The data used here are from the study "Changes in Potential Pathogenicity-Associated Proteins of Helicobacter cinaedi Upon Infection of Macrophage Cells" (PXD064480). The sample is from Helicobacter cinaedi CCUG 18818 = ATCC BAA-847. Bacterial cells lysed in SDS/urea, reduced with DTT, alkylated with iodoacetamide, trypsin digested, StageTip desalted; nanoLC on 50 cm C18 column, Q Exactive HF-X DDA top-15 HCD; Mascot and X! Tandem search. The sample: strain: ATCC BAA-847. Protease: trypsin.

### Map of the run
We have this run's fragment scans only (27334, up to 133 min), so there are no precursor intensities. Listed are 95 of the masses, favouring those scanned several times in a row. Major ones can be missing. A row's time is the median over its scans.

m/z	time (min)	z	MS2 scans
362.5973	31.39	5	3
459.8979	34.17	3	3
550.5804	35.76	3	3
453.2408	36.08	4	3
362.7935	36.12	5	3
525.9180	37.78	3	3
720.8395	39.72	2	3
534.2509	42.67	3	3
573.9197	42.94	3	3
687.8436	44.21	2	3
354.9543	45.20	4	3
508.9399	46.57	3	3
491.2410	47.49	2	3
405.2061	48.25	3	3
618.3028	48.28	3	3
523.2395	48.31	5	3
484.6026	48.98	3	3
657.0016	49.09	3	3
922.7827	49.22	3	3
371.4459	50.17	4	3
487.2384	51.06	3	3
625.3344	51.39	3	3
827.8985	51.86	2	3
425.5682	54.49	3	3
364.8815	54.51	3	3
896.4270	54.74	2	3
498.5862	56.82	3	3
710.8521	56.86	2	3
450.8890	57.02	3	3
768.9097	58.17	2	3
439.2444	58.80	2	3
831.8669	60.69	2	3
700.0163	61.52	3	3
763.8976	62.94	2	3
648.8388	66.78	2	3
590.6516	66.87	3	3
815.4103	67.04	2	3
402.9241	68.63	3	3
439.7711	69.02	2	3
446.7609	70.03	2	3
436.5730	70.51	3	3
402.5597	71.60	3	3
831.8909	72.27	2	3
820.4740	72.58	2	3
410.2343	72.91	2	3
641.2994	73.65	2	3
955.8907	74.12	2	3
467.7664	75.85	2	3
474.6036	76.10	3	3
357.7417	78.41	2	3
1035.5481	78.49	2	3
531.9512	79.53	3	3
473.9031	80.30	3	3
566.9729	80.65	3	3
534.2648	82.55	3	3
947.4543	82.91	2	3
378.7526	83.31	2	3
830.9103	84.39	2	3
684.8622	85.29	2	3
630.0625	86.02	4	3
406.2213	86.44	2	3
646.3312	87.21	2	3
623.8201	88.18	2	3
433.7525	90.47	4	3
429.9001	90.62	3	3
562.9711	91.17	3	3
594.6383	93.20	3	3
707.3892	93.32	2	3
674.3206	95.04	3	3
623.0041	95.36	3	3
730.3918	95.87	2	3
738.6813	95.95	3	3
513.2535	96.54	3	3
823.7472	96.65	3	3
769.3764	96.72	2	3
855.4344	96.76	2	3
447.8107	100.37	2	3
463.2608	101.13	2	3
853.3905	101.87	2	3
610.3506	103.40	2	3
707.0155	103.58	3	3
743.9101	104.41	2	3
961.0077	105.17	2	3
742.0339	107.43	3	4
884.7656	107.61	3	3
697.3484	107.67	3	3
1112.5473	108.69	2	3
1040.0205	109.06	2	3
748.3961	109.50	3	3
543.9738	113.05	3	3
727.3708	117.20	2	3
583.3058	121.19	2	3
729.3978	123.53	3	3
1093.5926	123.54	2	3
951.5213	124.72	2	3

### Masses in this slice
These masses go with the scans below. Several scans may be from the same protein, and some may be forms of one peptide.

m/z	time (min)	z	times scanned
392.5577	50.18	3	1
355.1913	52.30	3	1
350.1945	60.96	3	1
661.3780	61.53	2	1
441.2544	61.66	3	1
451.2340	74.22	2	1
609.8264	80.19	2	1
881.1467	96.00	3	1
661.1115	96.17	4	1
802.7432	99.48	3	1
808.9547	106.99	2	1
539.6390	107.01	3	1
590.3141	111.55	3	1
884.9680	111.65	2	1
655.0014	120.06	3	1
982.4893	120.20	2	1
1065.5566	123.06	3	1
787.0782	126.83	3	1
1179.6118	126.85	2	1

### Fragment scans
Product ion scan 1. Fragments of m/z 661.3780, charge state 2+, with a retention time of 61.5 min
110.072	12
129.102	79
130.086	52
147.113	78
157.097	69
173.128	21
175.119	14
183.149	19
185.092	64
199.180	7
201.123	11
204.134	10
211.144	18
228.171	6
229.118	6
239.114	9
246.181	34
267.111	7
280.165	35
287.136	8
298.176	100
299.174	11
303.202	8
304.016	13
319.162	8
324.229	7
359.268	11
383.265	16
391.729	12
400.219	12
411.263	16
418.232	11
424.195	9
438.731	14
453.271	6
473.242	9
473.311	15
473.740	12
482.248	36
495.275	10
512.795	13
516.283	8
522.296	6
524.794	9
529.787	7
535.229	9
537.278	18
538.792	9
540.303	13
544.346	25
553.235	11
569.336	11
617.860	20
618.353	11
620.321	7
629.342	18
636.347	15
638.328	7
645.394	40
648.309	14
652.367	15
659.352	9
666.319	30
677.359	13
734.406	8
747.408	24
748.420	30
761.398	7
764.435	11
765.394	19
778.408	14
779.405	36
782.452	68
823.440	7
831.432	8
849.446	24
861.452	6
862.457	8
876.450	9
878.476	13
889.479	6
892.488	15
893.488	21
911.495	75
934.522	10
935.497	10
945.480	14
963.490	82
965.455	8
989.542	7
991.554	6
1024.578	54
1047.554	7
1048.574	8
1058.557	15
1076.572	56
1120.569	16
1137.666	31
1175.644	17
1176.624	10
Ions assigned: 298.18 b3 | 963.49 b9 | 129.10 y1-H2O | 147.11 y1 | 911.50 y8 | 157.10 a2 | 782.45 y7 | 185.09 b2 | 1076.57 b10 | 1024.58 y9 | 130.09 y1-NH3 | 645.39 y6 | 482.25 b9++ | 280.17 b3-H2O | 246.18 y2 | 1137.67 y10 | 544.35 y5 | 849.45 b8 | 893.49 y8-H2O | 617.86 y11++ | 183.15 PL-CO internal | 211.14 PL internal | 1175.64 b11 | 383.27 a4 | 411.26 b4 | 473.31 y4 | 652.37 precursor-H2O++ | 1058.56 b10-H2O | 945.48 b9-H2O | 778.41 b7 | 512.80 y9++ | 540.30 b5 | 677.36 b6 | 400.22 TANL internal | 110.07 immonium H | 473.74 b9-NH3++ | 391.73 y7++ | 764.44 y7-H2O | 359.27 y3 | 569.34 y10++ | 299.17 ANL internal | 935.50 a9 | 239.11 HT internal | 424.20 HTAN internal | 473.24 b9-H2O++ | 659.35 b6-H2O | 538.79 b10++ | 831.43 b8-H2O | 1048.57 a10 | 287.14 TAN internal | 529.79 b10-H2O++ | 267.11 EH internal | 324.23 PLL internal | 522.30 b5-H2O | 453.27 PLLE internal | 228.17 y2-H2O
Proposed sequence: SPLLEHTANLVK, firm, 99%
Protein: Ferrochelatase (hemH, A0AAI8QG55)

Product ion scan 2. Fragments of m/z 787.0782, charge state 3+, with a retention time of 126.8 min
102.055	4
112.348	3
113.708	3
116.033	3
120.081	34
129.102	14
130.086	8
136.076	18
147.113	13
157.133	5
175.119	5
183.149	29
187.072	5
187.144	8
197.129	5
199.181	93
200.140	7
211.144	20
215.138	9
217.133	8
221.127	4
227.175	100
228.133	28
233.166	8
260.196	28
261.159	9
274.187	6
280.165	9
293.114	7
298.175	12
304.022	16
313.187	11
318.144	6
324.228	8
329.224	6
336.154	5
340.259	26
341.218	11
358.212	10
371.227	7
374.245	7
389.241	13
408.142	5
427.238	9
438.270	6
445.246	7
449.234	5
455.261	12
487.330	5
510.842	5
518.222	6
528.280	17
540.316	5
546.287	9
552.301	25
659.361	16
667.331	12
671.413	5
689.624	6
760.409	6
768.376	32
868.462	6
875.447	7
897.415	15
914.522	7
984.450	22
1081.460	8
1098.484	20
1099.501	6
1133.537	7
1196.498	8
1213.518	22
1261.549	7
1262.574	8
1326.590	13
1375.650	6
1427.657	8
Ions assigned: 227.18 b2 | 199.18 a2 | 120.08 immonium F | 768.38 y6 | 183.15 PL-CO internal | 260.20 y2 | 340.26 b3 | 552.30 y4 | 1213.52 y10 | 984.45 y8 | 1098.48 y9 | 211.14 PL internal | 136.08 immonium Y | 897.42 y7 | 129.10 y1-H2O | 389.24 y3 | 147.11 y1 | 1326.59 y11 | 298.18 PLS internal | 667.33 y5 | 358.21 IFP internal | 215.14 TL internal | 261.16 IF internal | 546.29 PLSFT internal | 280.17 PLS-H2O internal | 1081.46 y9-NH3 | 233.17 IF-CO internal | 1196.50 y10-NH3 | 130.09 y1-NH3 | 187.14 TL-CO internal | 1427.66 y12 | 445.25 FPLS internal | 374.25 IIF internal | 293.11 YE internal | 371.23 y3-H2O | 318.14 SFT-H2O internal | 487.33 b4 | 336.15 SFT internal | 408.14 DYE internal | 197.13 TL-H2O internal | 102.06 immonium E
Proposed sequence: LIIFPLSFTLDNSETDYELK at M+1, firm, 99%
Protein: Ferrochelatase (hemH, A0AAI8QG55)

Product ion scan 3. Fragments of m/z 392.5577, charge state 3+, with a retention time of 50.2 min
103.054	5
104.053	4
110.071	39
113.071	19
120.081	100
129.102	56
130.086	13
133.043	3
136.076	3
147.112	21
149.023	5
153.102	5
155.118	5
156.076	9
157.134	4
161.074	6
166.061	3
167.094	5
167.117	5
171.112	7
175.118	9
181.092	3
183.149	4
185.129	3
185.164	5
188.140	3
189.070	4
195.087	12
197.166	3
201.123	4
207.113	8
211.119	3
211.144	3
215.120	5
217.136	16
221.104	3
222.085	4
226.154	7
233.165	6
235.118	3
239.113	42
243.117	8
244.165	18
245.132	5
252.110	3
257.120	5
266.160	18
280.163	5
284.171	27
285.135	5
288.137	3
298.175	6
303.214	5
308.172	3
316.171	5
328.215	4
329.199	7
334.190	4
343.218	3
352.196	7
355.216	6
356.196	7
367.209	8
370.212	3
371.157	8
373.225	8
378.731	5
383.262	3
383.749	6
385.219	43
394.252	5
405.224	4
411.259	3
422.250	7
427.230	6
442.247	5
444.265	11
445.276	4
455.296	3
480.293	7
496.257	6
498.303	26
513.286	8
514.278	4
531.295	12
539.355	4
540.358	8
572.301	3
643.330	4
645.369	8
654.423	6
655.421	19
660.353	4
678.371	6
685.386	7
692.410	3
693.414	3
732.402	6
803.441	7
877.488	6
Ions assigned: 120.08 immonium F | 129.10 y1-H2O | 385.22 y3 | 239.11 TH internal | 110.07 immonium H | 284.17 y2 | 498.30 y4 | 147.11 y1 | 266.16 y2-H2O | 217.14 ML-CO internal | 130.09 y1-NH3 | 531.30 b5 | 444.27 b4 | 243.12 b2-NH3 | 513.29 b5-H2O | 367.21 y3-H2O | 645.37 y5 | 373.23 b3 | 356.20 b3-NH3 | 352.20 ITH internal | 803.44 y7 | 480.29 y4-H2O | 732.40 y6 | 355.22 b3-H2O | 245.13 ML internal | 316.17 MLA internal | 104.05 immonium M | 660.35 b6-H2O | 157.13 LA-CO internal | 211.12 TH-CO internal | 185.13 LA internal | 221.10 TH-H2O internal
Proposed sequence: KMLASFITHK, firm, 99%
Protein: Ferrochelatase (hemH, A0AAI8QG55)

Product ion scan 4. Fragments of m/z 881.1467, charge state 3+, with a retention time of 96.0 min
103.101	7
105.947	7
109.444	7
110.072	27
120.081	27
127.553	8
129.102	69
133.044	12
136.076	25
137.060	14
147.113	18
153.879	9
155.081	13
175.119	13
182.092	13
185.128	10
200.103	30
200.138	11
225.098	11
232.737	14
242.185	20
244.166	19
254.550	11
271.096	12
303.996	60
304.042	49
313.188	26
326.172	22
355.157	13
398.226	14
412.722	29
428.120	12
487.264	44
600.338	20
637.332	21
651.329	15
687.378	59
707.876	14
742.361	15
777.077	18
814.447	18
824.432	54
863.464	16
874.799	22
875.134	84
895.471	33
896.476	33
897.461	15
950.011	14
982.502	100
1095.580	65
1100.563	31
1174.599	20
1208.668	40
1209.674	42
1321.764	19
Ions assigned: 982.50 y9 | 875.13 precursor-NH3+++ 13C | 1095.58 y10 | 687.38 y6 | 824.43 y7 | 487.26 y4 | 1209.67 y11 13C | 1208.67 y11 | 896.48 y8 13C | 895.47 y8 | 200.10 b2 | 412.72 y7++ | 120.08 immonium F | 110.07 immonium H | 313.19 b3 | 874.80 precursor-NH3+++ | 242.19 LK internal | 600.34 y5 | 1321.76 y12 | 742.36 b7 | 651.33 b12-NH3++ | 707.88 b13-NH3++ | 182.09 b2-H2O | 175.12 y1 | 225.10 HS internal | 185.13 AL internal
Proposed sequence: QALKGEDSKDFVLLLSAHSLPQSR at M+2, firm, 99%
Protein: Ferrochelatase (hemH, A0AAI8QG55)

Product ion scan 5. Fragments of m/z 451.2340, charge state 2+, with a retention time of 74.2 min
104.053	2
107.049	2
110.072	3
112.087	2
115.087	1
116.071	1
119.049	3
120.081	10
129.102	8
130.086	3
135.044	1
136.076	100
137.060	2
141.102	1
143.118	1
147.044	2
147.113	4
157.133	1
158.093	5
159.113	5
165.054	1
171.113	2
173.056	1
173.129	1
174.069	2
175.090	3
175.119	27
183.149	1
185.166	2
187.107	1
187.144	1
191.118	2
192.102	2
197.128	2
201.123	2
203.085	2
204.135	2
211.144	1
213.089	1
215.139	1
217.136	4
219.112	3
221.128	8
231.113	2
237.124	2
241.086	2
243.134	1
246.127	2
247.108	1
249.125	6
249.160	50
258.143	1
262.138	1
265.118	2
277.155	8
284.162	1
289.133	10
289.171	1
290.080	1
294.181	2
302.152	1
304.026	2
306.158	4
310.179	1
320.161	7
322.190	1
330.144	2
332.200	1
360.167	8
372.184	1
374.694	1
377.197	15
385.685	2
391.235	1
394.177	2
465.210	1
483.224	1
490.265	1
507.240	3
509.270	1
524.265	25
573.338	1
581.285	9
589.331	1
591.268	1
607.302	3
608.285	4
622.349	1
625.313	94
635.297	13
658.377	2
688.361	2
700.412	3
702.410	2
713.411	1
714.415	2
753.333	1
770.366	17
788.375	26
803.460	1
Ions assigned: 136.08 immonium Y | 625.31 y5 | 249.16 a2 | 175.12 y1 | 788.38 y6 | 524.27 y4 | 770.37 y6-H2O | 377.20 y3 | 289.13 y2-NH3 | 120.08 immonium F | 277.16 b2 | 221.13 TF-CO internal | 360.17 y3-NH3 | 320.16 TFA internal | 249.13 TF internal | 158.09 y1-NH3 | 306.16 y2 | 608.29 y5-NH3 | 507.24 y4-NH3 | 607.30 y5-H2O | 219.11 FA internal | 175.09 AM-CO internal | 104.05 immonium M | 385.69 y6-H2O++ | 265.12 YT internal | 231.11 TF-H2O internal | 203.09 AM internal | 237.12 YT-CO internal | 191.12 FA-CO internal | 112.09 immonium R-NH3 | 247.11 YT-H2O internal | 483.22 YTFA internal | 302.15 TFA-H2O internal
Proposed sequence: LYTFAMR, firm, 99%
Protein: Ferrochelatase (hemH, A0AAI8QG55)

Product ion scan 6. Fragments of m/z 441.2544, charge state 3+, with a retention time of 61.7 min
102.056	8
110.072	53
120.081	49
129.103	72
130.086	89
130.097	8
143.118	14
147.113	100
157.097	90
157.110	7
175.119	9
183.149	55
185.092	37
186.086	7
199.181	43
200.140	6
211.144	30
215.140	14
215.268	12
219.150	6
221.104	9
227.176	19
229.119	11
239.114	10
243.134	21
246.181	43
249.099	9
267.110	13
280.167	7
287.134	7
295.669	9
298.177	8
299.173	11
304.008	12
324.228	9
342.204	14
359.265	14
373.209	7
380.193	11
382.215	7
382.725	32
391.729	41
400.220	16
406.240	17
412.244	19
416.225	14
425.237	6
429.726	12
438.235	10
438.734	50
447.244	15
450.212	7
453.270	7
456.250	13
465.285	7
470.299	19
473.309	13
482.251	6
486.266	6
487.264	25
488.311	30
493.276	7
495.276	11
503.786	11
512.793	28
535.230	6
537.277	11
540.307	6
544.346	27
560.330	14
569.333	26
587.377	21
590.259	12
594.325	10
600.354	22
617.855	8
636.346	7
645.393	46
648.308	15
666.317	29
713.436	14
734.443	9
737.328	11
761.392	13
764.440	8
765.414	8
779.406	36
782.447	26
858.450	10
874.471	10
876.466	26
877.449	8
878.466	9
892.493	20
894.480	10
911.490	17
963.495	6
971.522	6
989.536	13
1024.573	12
The same neutral mass as scan 1, at another charge and at about the same time. Shared peaks include scan 1's y6, y7, y7++, y8, y9, y9++, y10++ and y11++.
Ions assigned: 147.11 y1 | 157.10 a2 | 130.09 y1-NH3 | 129.10 y1-H2O | 183.15 PL-CO internal | 110.07 immonium H | 645.39 y6 | 199.18 LL-CO internal | 246.18 y2 | 391.73 y7++ | 185.09 b2 | 382.73 y7-H2O++ | 211.14 PL internal | 512.79 y9++ | 544.35 y5 | 569.33 y10++ | 782.45 y7 | 243.13 LE internal | 227.18 LL internal | 412.24 y11+++ | 911.49 y8 | 400.22 TANL internal | 447.24 y8-H2O++ | 416.23 b8-H2O++ | 215.14 LE-CO internal | 359.27 y3 | 560.33 y10-H2O++ | 267.11 EH internal | 473.31 y4 | 456.25 y8++ | 1024.57 y9 | 299.17 ANL internal | 503.79 y9-H2O++ | 380.19 LEH internal | 239.11 HT internal | 894.48 y8-NH3 | 324.23 PLL internal | 249.10 EH-H2O internal | 221.10 HT-H2O internal | 102.06 immonium E | 764.44 y7-H2O | 765.41 y7-NH3 | 617.86 y11++ | 298.18 b3 | 280.17 b3-H2O | 287.13 TAN internal | 186.09 AN internal | 453.27 PLLE internal | 493.28 LLEH internal | 482.25 b9++ | 540.31 b5 | 963.50 b9
Proposed sequence: SPLLEHTANLVK, firm, 99%
Protein: Ferrochelatase (hemH, A0AAI8QG55)
Further peaks fit a co-eluting peptide: M[+15.9949]NKAEFVELVK, 3+, precursor 441.90. Ions: 488.31 y4 | 587.38 y5 | 590.26 b5 | 734.44 y6 | 737.33 b6

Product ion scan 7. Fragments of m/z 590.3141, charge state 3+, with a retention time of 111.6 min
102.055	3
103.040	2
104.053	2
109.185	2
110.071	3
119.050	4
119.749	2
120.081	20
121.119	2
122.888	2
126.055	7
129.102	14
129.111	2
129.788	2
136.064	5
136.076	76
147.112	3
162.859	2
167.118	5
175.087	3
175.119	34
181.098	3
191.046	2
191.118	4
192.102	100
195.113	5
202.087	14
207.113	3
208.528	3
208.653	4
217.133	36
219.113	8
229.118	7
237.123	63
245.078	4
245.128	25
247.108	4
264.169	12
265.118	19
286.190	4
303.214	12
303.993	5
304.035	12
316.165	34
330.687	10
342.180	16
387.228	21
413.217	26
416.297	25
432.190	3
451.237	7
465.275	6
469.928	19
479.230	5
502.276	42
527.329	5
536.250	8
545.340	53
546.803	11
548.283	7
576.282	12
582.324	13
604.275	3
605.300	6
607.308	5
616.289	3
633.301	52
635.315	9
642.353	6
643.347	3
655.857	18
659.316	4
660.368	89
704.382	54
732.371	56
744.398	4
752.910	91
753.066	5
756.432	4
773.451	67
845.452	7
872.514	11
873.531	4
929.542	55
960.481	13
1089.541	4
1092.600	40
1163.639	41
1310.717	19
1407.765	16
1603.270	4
Ions assigned: 752.91 y13++ | 660.37 y5 | 136.08 immonium Y | 773.45 y6 | 237.12 a2 | 929.54 y8 | 704.38 y12++ | 545.34 y4 | 633.30 PPFAYG internal | 502.28 y13+++ | 1163.64 y10 | 1092.60 y9 | 217.13 PF-CO internal | 175.12 y1 | 316.17 PFA internal | 413.22 PPFA internal | 245.13 PF internal | 416.30 y3 | 387.23 y6++ | 120.08 immonium F | 265.12 b2 | 469.93 y12+++ | 1310.72 y11 | 655.86 y11++ | 342.18 PPF internal | 1407.77 y12 | 582.32 y10++ | 576.28 PPFAY internal | 264.17 y4-H2O++ | 303.21 y2 | 546.80 y9++ | 872.51 y7 | 330.69 y5++ | 635.32 PFAYGV internal | 219.11 FA internal | 536.25 PFAYG internal | 229.12 LD internal | 642.35 y5-H2O | 465.28 y8++ | 479.23 PFAY internal | 195.11 PP internal | 527.33 y4-H2O | 167.12 PP-CO internal | 191.12 FA-CO internal | 247.11 b2-H2O | 245.08 DE internal | 286.19 y2-NH3 | 659.32 b6-H2O | 744.40 y13-NH3++ | 756.43 y6-NH3 | 208.65 y3++ | 643.35 y5-NH3 | 102.06 immonium E
Proposed sequence: YTPPFAYGVLDELKR, firm, 99%
Protein: Ferrochelatase (hemH, A0AAI8QG55)

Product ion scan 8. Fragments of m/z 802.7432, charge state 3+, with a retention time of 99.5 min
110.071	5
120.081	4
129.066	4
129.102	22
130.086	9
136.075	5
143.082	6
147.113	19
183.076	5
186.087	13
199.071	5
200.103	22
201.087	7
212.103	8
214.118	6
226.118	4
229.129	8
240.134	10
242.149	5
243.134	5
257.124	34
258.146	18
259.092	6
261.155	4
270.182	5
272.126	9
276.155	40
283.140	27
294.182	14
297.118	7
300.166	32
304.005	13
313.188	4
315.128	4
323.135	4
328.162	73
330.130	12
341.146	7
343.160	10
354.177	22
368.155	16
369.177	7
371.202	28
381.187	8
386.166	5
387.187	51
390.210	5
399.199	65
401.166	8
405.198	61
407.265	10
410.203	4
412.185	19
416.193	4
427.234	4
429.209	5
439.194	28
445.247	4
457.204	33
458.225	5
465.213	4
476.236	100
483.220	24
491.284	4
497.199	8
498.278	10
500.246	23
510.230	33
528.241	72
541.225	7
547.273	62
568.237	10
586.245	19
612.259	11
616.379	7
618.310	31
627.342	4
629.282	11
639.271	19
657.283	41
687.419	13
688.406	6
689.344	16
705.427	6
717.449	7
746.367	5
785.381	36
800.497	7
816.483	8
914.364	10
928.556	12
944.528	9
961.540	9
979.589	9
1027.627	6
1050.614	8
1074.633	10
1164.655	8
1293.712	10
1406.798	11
Ions assigned: 657.28 b12-H2O++ | 129.10 y1-H2O | 147.11 y1 | 294.18 y2 | 407.27 y3 | 914.36 b8-NH3 | 1074.63 y9 | 944.53 y8-NH3 | 961.54 y8 | 130.09 y1-NH3 | 705.43 y6 | 688.41 y6-NH3 | 120.08 immonium F
Proposed sequence: QC[+57.0215]EENKAALESALQQQGIIFK at M+1, fair, 70%
Protein: Ferrochelatase (hemH, A0AAI8QG55), if the peptide is right

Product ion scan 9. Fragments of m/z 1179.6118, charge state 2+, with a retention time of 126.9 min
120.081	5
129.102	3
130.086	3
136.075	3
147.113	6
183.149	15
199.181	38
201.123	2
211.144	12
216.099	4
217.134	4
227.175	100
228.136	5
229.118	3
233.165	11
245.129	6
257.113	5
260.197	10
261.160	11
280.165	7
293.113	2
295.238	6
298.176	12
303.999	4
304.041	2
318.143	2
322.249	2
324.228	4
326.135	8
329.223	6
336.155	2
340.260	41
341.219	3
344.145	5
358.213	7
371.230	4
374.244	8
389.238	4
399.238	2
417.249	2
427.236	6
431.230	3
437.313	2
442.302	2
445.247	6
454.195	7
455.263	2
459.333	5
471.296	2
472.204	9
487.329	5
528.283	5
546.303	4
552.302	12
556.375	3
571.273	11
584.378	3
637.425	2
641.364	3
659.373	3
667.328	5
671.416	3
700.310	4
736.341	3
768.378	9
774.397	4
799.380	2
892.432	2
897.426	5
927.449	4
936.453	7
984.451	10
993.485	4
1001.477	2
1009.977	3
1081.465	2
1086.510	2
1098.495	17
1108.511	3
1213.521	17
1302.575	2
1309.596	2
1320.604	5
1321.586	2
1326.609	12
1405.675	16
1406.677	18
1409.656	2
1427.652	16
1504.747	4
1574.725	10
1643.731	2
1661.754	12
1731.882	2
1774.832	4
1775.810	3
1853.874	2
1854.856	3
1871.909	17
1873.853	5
Ions assigned: 227.18 b2 | 340.26 b3 | 199.18 a2 | 1098.50 y9 | 1213.52 y10 | 1871.91 y16 | 1427.65 y12 | 183.15 PL-CO internal | 211.14 PL internal | 1326.61 y11 | 1661.75 y14 | 298.18 PLS internal | 552.30 y4 | 261.16 IF internal | 233.17 IF-CO internal | 984.45 y8 | 260.20 y2 | 1574.73 y13 | 768.38 y6 | 374.24 IIF internal | 936.45 y16++ | 280.17 PLS-H2O internal | 358.21 IFP internal | 245.13 FP internal | 445.25 FPLS internal | 147.11 y1 | 120.08 immonium F | 667.33 y5 | 487.33 b4 | 459.33 a4 | 897.43 y7 | 371.23 y3-H2O | 1774.83 y15 | 389.24 y3 | 927.45 y16-H2O++ | 217.13 FP-CO internal | 136.08 immonium Y | 129.10 y1-H2O | 1009.98 y17++ | 584.38 b5 | 659.37 PLSFTL internal | 1854.86 y16-NH3 | 130.09 y1-NH3 | 229.12 LD internal | 1409.66 y12-H2O | 471.30 IIFP internal | 1001.48 y17-NH3++ | 1643.73 y14-H2O | 1853.87 y16-H2O | 293.11 YE internal | 201.12 LS internal | 1081.47 y9-NH3 | 322.25 b3-H2O | 318.14 SFT-H2O internal | 336.16 SFT internal
Proposed sequence: LIIFPLSFTLDNSETDYELK, firm, 99%
Protein: Ferrochelatase (hemH, A0AAI8QG55)

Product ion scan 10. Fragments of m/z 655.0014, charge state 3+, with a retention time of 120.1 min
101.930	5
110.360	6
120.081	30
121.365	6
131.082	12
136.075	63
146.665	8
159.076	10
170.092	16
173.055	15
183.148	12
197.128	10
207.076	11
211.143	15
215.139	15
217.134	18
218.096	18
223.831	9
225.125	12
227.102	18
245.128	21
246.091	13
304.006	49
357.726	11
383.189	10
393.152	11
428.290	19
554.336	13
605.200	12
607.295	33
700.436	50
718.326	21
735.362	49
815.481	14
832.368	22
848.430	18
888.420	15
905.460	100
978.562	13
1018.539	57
Ions assigned: 905.46 y8 | 1018.54 y9 | 735.36 y6 | 607.30 y5 | 120.08 immonium F | 832.37 b7 | 718.33 y6-NH3 | 848.43 y7 | 218.10 a2 | 211.14 PL internal | 888.42 y8-NH3 | 246.09 b2 | 605.20 b5-NH3 | 183.15 PL-CO internal | 393.15 b3
Proposed sequence: NMFNDPLILGIQNNFGR, firm, 99%
Protein: Ferrochelatase (hemH, A0AAI8QG55)

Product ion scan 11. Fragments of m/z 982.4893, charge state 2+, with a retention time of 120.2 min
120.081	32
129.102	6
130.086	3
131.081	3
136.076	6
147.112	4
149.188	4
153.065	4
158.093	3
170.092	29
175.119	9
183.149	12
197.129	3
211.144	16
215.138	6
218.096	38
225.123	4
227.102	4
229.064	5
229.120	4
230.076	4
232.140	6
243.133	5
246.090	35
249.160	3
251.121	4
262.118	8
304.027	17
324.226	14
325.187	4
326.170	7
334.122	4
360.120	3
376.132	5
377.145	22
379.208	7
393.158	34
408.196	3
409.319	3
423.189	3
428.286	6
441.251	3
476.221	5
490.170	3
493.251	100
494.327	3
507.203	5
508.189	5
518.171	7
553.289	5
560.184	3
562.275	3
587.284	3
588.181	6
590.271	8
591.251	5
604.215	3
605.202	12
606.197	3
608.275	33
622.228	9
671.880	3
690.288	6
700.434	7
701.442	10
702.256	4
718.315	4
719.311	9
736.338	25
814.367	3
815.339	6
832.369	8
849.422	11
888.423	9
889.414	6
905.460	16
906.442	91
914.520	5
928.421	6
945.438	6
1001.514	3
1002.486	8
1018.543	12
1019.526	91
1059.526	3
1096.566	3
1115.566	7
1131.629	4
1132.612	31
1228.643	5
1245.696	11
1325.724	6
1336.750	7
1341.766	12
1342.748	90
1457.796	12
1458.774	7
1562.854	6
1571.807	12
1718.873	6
Relative to scan 10, this peptide measures about 0.98 Da heavier. The peaks in common include that scan's b2, b3 and b7. Shifted by that mass: scan 10's y5 to 608.28, y6 to 736.34, y7 to 849.42, y8 to 906.44, y9 to 1019.53.
Ions assigned: 493.25 y4 | 906.44 y8 | 1019.53 y9 | 1342.75 y12 | 218.10 a2 | 246.09 b2 | 393.16 b3 | 608.28 y5 | 120.08 immonium F | 1132.61 y10 | 736.34 y6 | 377.15 FND internal | 211.14 PL internal | 324.23 PLI internal | 1571.81 y14 | 183.15 PL-CO internal | 605.20 b5-NH3 | 1245.70 y11 | 849.42 y7 | 175.12 y1 | 719.31 y6-NH3 | 622.23 b5 | 832.37 b7 | 262.12 FN internal | 379.21 y3 | 1115.57 b10 | 326.17 DPL internal | 815.34 b7-NH3 | 1718.87 y15 | 889.41 y8-NH3 | 928.42 b8-NH3 | 232.14 y2 | 1325.72 y12-NH3 | 507.20 b4 | 376.13 b3-NH3 | 1228.64 b11 | 229.06 b2-NH3 | 591.25 y5-NH3 | 476.22 y4-NH3 | 508.19 MFND internal | 702.26 b6-NH3 | 230.08 ND internal | 604.22 b5-H2O | 158.09 y1-NH3 | 671.88 y12++ | 490.17 b4-NH3
Proposed sequence: NMFNDPLILGIQN[+0.9840]NFGR, firm, 98%
Protein: Ferrochelatase (hemH, A0AAI8QG55)

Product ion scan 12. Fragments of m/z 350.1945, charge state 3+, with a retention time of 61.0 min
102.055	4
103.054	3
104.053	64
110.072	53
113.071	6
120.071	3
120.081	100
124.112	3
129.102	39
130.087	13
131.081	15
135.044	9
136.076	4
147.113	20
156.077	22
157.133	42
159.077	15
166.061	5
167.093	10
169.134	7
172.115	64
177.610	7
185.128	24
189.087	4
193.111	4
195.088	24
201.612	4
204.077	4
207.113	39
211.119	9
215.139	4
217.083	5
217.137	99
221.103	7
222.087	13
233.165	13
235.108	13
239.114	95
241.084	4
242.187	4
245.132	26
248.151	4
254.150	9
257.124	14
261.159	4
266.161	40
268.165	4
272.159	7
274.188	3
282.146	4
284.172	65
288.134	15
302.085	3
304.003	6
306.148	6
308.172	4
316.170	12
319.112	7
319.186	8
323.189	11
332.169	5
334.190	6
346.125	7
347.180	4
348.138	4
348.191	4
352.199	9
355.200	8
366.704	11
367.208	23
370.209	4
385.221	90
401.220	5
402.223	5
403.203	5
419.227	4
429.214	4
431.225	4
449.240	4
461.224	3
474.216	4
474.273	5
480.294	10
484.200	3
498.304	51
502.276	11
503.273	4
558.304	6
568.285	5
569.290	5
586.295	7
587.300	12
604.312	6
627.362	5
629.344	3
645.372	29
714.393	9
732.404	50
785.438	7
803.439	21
Ions assigned: 120.08 immonium F | 217.14 a2 | 239.11 TH internal | 385.22 y3 | 284.17 y2 | 104.05 immonium M | 110.07 immonium H | 498.30 y4 | 732.40 y6 | 157.13 LA-CO internal | 266.16 y2-H2O | 129.10 y1-H2O | 207.11 SF-CO internal | 645.37 y5 | 245.13 b2 | 185.13 LA internal | 367.21 y3-H2O | 803.44 y7 | 147.11 y1 | 131.08 AS-CO internal | 159.08 AS internal | 130.09 y1-NH3 | 235.11 SF internal | 233.17 FI-CO internal | 316.17 b3 | 366.70 y6++ | 323.19 y5++ | 480.29 y4-H2O | 211.12 TH-CO internal | 352.20 ITH internal | 254.15 LAS-H2O internal | 714.39 y6-H2O | 221.10 TH-H2O internal | 272.16 LAS internal | 334.19 ITH-H2O internal | 402.22 y7++ | 627.36 y5-H2O | 403.20 b4 | 215.14 IT internal | 261.16 FI internal | 193.11 y3++ | 348.19 SFI internal | 449.24 SFIT internal | 419.23 LASF internal
Proposed sequence: MLASFITHK at M+1, firm, 99%
Protein: Ferrochelatase (hemH, A0AAI8QG55)

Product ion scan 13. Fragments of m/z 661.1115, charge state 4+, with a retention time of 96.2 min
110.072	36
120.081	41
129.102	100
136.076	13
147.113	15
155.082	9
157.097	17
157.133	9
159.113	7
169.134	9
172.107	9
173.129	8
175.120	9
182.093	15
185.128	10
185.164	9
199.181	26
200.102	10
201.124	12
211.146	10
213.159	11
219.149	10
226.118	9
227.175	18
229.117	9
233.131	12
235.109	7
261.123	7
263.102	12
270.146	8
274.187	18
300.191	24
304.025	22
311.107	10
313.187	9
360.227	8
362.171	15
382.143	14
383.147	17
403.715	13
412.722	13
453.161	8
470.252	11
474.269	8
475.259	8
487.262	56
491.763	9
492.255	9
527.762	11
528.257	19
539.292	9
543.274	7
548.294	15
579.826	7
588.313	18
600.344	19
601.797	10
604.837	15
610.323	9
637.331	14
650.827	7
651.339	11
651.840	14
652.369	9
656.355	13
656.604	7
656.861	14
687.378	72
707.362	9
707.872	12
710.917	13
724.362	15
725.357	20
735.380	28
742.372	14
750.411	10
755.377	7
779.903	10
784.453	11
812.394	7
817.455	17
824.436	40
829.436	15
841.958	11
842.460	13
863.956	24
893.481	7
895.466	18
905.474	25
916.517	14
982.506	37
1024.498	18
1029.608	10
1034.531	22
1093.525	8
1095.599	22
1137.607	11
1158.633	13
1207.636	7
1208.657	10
Ions assigned: 687.38 y6 | 487.26 y4 | 120.08 immonium F | 824.44 y7 | 982.51 y9 | 110.07 immonium H | 199.18 LL-CO internal | 863.96 b16-H2O++ | 1095.60 y10 | 725.36 b7-NH3 | 600.34 y5 | 528.26 b10-NH3++ | 227.18 LL internal | 895.47 y8 | 548.29 y10++ | 724.36 b7-H2O | 182.09 b2-H2O | 362.17 DFV internal | 604.84 y11++ | 656.86 precursor-NH3++++ 13C2 | 742.37 b7 | 656.36 precursor-NH3++++ | 412.72 y7++ | 403.72 y7-H2O++ | 842.46 y15++ 13C | 710.92 y13++ | 263.10 DF internal | 707.87 b13-NH3++ | 201.12 LS internal | 213.16 VL internal | 470.25 b9-H2O++ | 841.96 y15++ | 527.76 b10-H2O++ | 784.45 y14++ | 601.80 b11-NH3++ | 1208.66 y11 | 185.13 AL internal | 211.15 LP internal | 200.10 b2 | 172.11 a2 | 652.37 y12-H2O++ | 157.13 AL-CO internal | 185.16 VL-CO internal | 175.12 y1 | 226.12 PQ internal | 313.19 b3 | 610.32 b6-NH3 | 539.29 y10-H2O++ | 491.76 y9++ | 707.36 b13-H2O++ | 360.23 FVL internal | 173.13 LS-CO internal | 812.39 b8-NH3 | 650.83 b12-H2O++ | 656.60 precursor-NH3++++ 13C | 235.11 DF-CO internal
Proposed sequence: QALKGEDSKDFVLLLSAHSLPQSR at M+2, firm, 99%
Protein: Ferrochelatase (hemH, A0AAI8QG55)

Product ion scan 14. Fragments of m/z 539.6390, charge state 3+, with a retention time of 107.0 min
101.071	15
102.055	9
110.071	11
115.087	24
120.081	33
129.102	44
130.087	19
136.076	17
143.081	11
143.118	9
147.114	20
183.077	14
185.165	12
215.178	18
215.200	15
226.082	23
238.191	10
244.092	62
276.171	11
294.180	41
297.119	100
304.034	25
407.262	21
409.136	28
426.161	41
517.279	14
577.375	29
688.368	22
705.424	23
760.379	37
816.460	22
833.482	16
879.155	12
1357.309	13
Ions assigned: 129.10 y1-H2O | 294.18 y2 | 120.08 immonium F | 577.38 y5 | 115.09 a2 | 705.42 y6 | 816.46 y7-NH3 | 407.26 y3 | 147.11 y1 | 130.09 y1-NH3 | 833.48 y7 | 101.07 immonium Q | 143.08 b2 | 276.17 y2-H2O | 102.06 immonium E
Proposed sequence: AALESALQQQGIIFK, firm, 99%
Protein: Ferrochelatase (hemH, A0AAI8QG55)

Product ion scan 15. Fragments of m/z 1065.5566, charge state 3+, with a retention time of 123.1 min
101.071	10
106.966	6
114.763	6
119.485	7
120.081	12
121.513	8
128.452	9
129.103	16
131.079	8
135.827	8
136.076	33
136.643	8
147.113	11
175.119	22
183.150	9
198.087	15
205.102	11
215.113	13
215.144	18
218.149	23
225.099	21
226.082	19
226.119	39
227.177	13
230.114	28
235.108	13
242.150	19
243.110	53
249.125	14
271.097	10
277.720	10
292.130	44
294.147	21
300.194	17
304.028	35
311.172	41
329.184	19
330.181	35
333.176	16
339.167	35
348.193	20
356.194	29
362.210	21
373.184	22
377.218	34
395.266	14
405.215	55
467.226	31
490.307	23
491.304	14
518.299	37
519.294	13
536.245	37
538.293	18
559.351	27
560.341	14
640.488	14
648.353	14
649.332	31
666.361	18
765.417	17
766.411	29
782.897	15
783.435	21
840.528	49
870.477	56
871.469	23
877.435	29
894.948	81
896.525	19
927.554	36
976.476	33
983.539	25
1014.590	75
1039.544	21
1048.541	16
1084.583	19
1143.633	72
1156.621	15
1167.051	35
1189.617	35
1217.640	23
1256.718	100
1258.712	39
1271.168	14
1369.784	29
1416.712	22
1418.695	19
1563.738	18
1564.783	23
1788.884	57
Ions assigned: 894.95 y16++ | 1788.88 y16 | 870.48 y8 | 243.11 b2 | 339.17 b3-NH3 | 330.18 LFS-H2O internal | 136.08 immonium Y | 976.48 y17++ | 467.23 b4-NH3 | 766.41 b7-NH3 | 356.19 b3 | 559.35 y5 | 983.54 y9 | 218.15 y2 | 373.18 PQF internal | 1416.71 y13 | 225.10 b2-H2O | 783.44 b7 | 348.19 LFS internal | 896.53 b8 | 226.08 b2-NH3 | 1084.58 y10 | 666.36 b6-H2O | 300.19 SLV internal | 765.42 b7-H2O | 333.18 y3 | 129.10 y1-H2O | 215.11 a2 | 120.08 immonium F | 147.11 y1 | 101.07 a1
Proposed sequence: QNIQSLVLFSLYPQFC[+57.0215]TATIHSSLLDAK, firm, 99%
Protein: Ferrochelatase (hemH, A0AAI8QG55)

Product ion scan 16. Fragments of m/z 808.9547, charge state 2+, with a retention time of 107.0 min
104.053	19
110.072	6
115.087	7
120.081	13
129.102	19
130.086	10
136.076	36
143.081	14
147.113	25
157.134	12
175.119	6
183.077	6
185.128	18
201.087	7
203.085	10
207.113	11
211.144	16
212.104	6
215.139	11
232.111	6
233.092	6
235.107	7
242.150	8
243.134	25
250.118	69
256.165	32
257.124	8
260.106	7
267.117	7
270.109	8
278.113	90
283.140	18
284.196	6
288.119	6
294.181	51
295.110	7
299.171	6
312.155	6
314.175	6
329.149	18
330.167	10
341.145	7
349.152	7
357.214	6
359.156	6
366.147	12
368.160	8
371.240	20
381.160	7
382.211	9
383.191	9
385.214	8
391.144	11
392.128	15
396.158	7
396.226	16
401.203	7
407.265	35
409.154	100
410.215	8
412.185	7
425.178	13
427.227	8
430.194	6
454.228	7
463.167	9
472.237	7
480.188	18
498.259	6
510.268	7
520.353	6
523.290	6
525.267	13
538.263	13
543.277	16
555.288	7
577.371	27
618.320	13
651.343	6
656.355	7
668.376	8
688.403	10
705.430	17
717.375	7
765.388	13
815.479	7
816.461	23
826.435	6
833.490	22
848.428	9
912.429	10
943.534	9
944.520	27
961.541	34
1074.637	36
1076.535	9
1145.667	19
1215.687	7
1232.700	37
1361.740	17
Same neutral mass as scan 14, at another charge and at about the same time. The peaks in common include scan 14's b2, y1, y2, y3, y5, y6 and y7.
Ions assigned: 294.18 y2 | 1232.70 y11 | 1074.64 y9 | 407.27 y3 | 961.54 y8 | 256.17 b3 | 944.52 y8-NH3 | 577.37 y5 | 147.11 y1 | 816.46 y7-NH3 | 833.49 y7 | 129.10 y1-H2O | 1145.67 y10 | 1361.74 y12 | 705.43 y6 | 543.28 b6 | 143.08 b2 | 525.27 b6-H2O | 120.08 immonium F | 330.17 LES internal | 688.40 y6-NH3 | 130.09 y1-NH3 | 270.11 ESA-H2O internal | 427.23 QQGI internal | 472.24 b5 | 115.09 a2 | 656.36 b7 | 454.23 b5-H2O | 401.20 ALES internal | 288.12 ESA internal | 520.35 y4 | 312.16 LES-H2O internal | 284.20 GII internal | 299.17 QGI internal
Proposed sequence: AALESALQQQGIIFK, firm, 99%
Protein: Ferrochelatase (hemH, A0AAI8QG55)

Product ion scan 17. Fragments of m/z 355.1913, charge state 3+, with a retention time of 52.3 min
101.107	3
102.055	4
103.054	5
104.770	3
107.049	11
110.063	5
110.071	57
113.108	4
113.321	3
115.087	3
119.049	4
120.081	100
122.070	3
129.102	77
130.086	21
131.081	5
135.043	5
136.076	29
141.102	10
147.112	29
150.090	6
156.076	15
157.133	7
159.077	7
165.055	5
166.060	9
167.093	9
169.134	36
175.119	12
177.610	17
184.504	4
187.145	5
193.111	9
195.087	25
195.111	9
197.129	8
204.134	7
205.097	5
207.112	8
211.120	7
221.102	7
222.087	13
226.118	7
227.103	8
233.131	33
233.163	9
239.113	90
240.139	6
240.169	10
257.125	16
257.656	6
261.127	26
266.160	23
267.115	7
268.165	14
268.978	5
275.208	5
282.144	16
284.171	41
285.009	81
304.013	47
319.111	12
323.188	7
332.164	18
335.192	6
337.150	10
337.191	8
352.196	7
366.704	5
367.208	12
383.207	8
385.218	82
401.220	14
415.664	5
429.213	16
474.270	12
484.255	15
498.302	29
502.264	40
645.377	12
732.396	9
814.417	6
Against scan 3, this peptide measures about 112.10 Da lighter. Shared peaks include that scan's y1, y2, y3, y4, y5 and y6. Shifted by that mass: that scan's b3 to 261.13 (b2 here), b4 to 332.16 (b3 here).
Ions assigned: 120.08 immonium F | 385.22 y3 | 129.10 y1-H2O | 110.07 immonium H | 284.17 y2 | 502.26 b5-CH4SO | 233.13 a2 | 498.30 y4 | 147.11 y1 | 261.13 b2 | 266.16 y2-H2O | 130.09 y1-NH3 | 332.16 b3 | 268.17 b3-CH4SO | 645.38 y5 | 367.21 y3-H2O | 193.11 y3++ | 732.40 y6 | 197.13 b2-CH4SO | 323.19 y5++ | 352.20 ITH internal | 366.70 y6++ | 101.11 immonium K
Proposed sequence: M[+15.9949]LASFITHK, firm, 99%
Protein: Ferrochelatase (hemH, A0AAI8QG55)

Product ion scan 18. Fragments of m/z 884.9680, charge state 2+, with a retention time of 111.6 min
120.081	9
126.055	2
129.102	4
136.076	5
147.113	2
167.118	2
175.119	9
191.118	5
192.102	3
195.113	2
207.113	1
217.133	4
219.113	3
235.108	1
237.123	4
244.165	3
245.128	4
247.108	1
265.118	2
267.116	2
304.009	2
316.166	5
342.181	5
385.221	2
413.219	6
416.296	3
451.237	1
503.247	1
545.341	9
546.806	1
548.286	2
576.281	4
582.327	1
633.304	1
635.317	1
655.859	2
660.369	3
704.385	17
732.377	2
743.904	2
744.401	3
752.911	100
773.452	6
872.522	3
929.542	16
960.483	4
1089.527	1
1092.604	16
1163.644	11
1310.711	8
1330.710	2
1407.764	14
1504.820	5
The same neutral mass as scan 7, at another charge and at about the same time. The peaks in common include scan 7's y9++, y10, y10++, y11, y11++, y12, y12++ and y13++.
Ions assigned: 752.91 y13++ | 704.39 y12++ | 929.54 y8 | 1092.60 y9 | 1407.76 y12 | 1163.64 y10 | 120.08 immonium F | 545.34 y4 | 175.12 y1 | 1310.71 y11 | 413.22 PPFA internal | 773.45 y6 | 342.18 PPF internal | 191.12 FA-CO internal | 316.17 PFA internal | 1504.82 y13 | 136.08 immonium Y | 245.13 PF internal | 576.28 PPFAY internal | 217.13 PF-CO internal | 237.12 a2 | 872.52 y7 | 660.37 y5 | 219.11 FA internal | 416.30 y3 | 744.40 y13-NH3++ | 655.86 y11++ | 195.11 PP internal | 167.12 PP-CO internal | 743.90 y13-H2O++ | 265.12 b2 | 582.33 y10++ | 247.11 b2-H2O | 546.81 y9++ | 633.30 PPFAYG internal | 235.11 AY internal | 207.11 AY-CO internal | 635.32 PFAYGV internal
Proposed sequence: YTPPFAYGVLDELKR, firm, 99%
Protein: Ferrochelatase (hemH, A0AAI8QG55)

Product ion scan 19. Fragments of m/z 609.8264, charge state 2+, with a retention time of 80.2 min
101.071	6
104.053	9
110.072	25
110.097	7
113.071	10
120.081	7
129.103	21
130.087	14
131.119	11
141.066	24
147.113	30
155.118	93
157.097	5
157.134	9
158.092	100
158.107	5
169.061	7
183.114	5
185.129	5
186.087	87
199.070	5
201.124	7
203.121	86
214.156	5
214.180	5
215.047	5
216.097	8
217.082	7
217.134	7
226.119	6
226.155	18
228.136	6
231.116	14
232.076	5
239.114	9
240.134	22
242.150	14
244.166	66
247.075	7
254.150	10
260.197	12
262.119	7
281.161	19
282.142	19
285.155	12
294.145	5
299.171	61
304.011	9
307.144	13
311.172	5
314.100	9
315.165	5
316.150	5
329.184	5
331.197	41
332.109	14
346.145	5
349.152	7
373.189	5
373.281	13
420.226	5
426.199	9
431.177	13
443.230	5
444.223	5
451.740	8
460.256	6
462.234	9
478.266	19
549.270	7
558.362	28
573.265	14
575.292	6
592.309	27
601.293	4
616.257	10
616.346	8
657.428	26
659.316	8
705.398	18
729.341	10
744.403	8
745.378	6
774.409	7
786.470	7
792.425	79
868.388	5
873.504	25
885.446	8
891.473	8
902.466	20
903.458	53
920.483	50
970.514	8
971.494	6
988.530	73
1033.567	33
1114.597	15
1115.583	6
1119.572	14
Ions assigned: 158.09 a2 | 186.09 b2 | 792.43 y7 | 244.17 y2 | 299.17 b3 | 903.46 y8-NH3 | 920.48 y8 | 331.20 y3 | 1033.57 y9 | 147.11 y1 | 592.31 y5 | 129.10 y1-H2O | 902.47 y8-H2O | 282.14 b3-NH3 | 478.27 y4 | 281.16 b3-H2O | 705.40 y6 | 226.16 y2-H2O | 130.09 y1-NH3 | 242.15 LQ internal | 157.13 AL-CO internal | 462.23 SLNF internal | 216.10 QS internal | 451.74 y8-H2O++ | 774.41 y7-H2O | 120.08 immonium F | 262.12 NF internal | 201.12 SL internal | 169.06 b2-NH3 | 349.15 NFS internal | 228.14 LN internal | 460.26 y4-H2O | 101.07 immonium Q | 311.17 LQS-H2O internal | 214.16 LQ-CO internal | 315.17 SLN internal | 329.18 LQS internal | 183.11 SL-H2O internal | 185.13 AL internal
Proposed sequence: NALQSLNFSPK, firm, 99%
Protein: Ferrochelatase (hemH, A0AAI8QG55)

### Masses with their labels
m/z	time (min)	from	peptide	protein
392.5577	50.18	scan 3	KMLASFITHK	hemH
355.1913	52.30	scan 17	M[+15.9949]LASFITHK	hemH
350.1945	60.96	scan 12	MLASFITHK at M+1	hemH
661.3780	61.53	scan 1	SPLLEHTANLVK	hemH
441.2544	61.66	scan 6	SPLLEHTANLVK	hemH
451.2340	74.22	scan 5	LYTFAMR	hemH
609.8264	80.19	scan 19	NALQSLNFSPK	hemH
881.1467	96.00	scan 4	QALKGEDSKDFVLLLSAHSLPQSR at M+2	hemH
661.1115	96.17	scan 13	QALKGEDSKDFVLLLSAHSLPQSR at M+2	hemH
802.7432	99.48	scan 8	QC[+57.0215]EENKAALESALQQQGIIFK at M+1 (uncertain)	hemH, if the peptide is right
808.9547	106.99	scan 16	AALESALQQQGIIFK	hemH
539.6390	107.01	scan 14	AALESALQQQGIIFK	hemH
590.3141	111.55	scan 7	YTPPFAYGVLDELKR	hemH
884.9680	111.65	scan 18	YTPPFAYGVLDELKR	hemH
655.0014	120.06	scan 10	NMFNDPLILGIQNNFGR	hemH
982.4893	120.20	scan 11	NMFNDPLILGIQN[+0.9840]NFGR	hemH
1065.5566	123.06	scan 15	QNIQSLVLFSLYPQFC[+57.0215]TATIHSSLLDAK	hemH
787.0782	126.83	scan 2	LIIFPLSFTLDNSETDYELK at M+1	hemH
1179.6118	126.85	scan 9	LIIFPLSFTLDNSETDYELK	hemH

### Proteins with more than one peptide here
- Scans 1, 2, 3, 4, 5, 6, 7, 9, 10, 11, 12, 13, 14, 15, 16, 17, 18 and 19: 11 peptides of Ferrochelatase (hemH, A0AAI8QG55). These scans cover residues 16-42, 58-69, 79-139, 162-185, 201-215 and 247-266 of its 309 residues. Scan 8 may belong here too.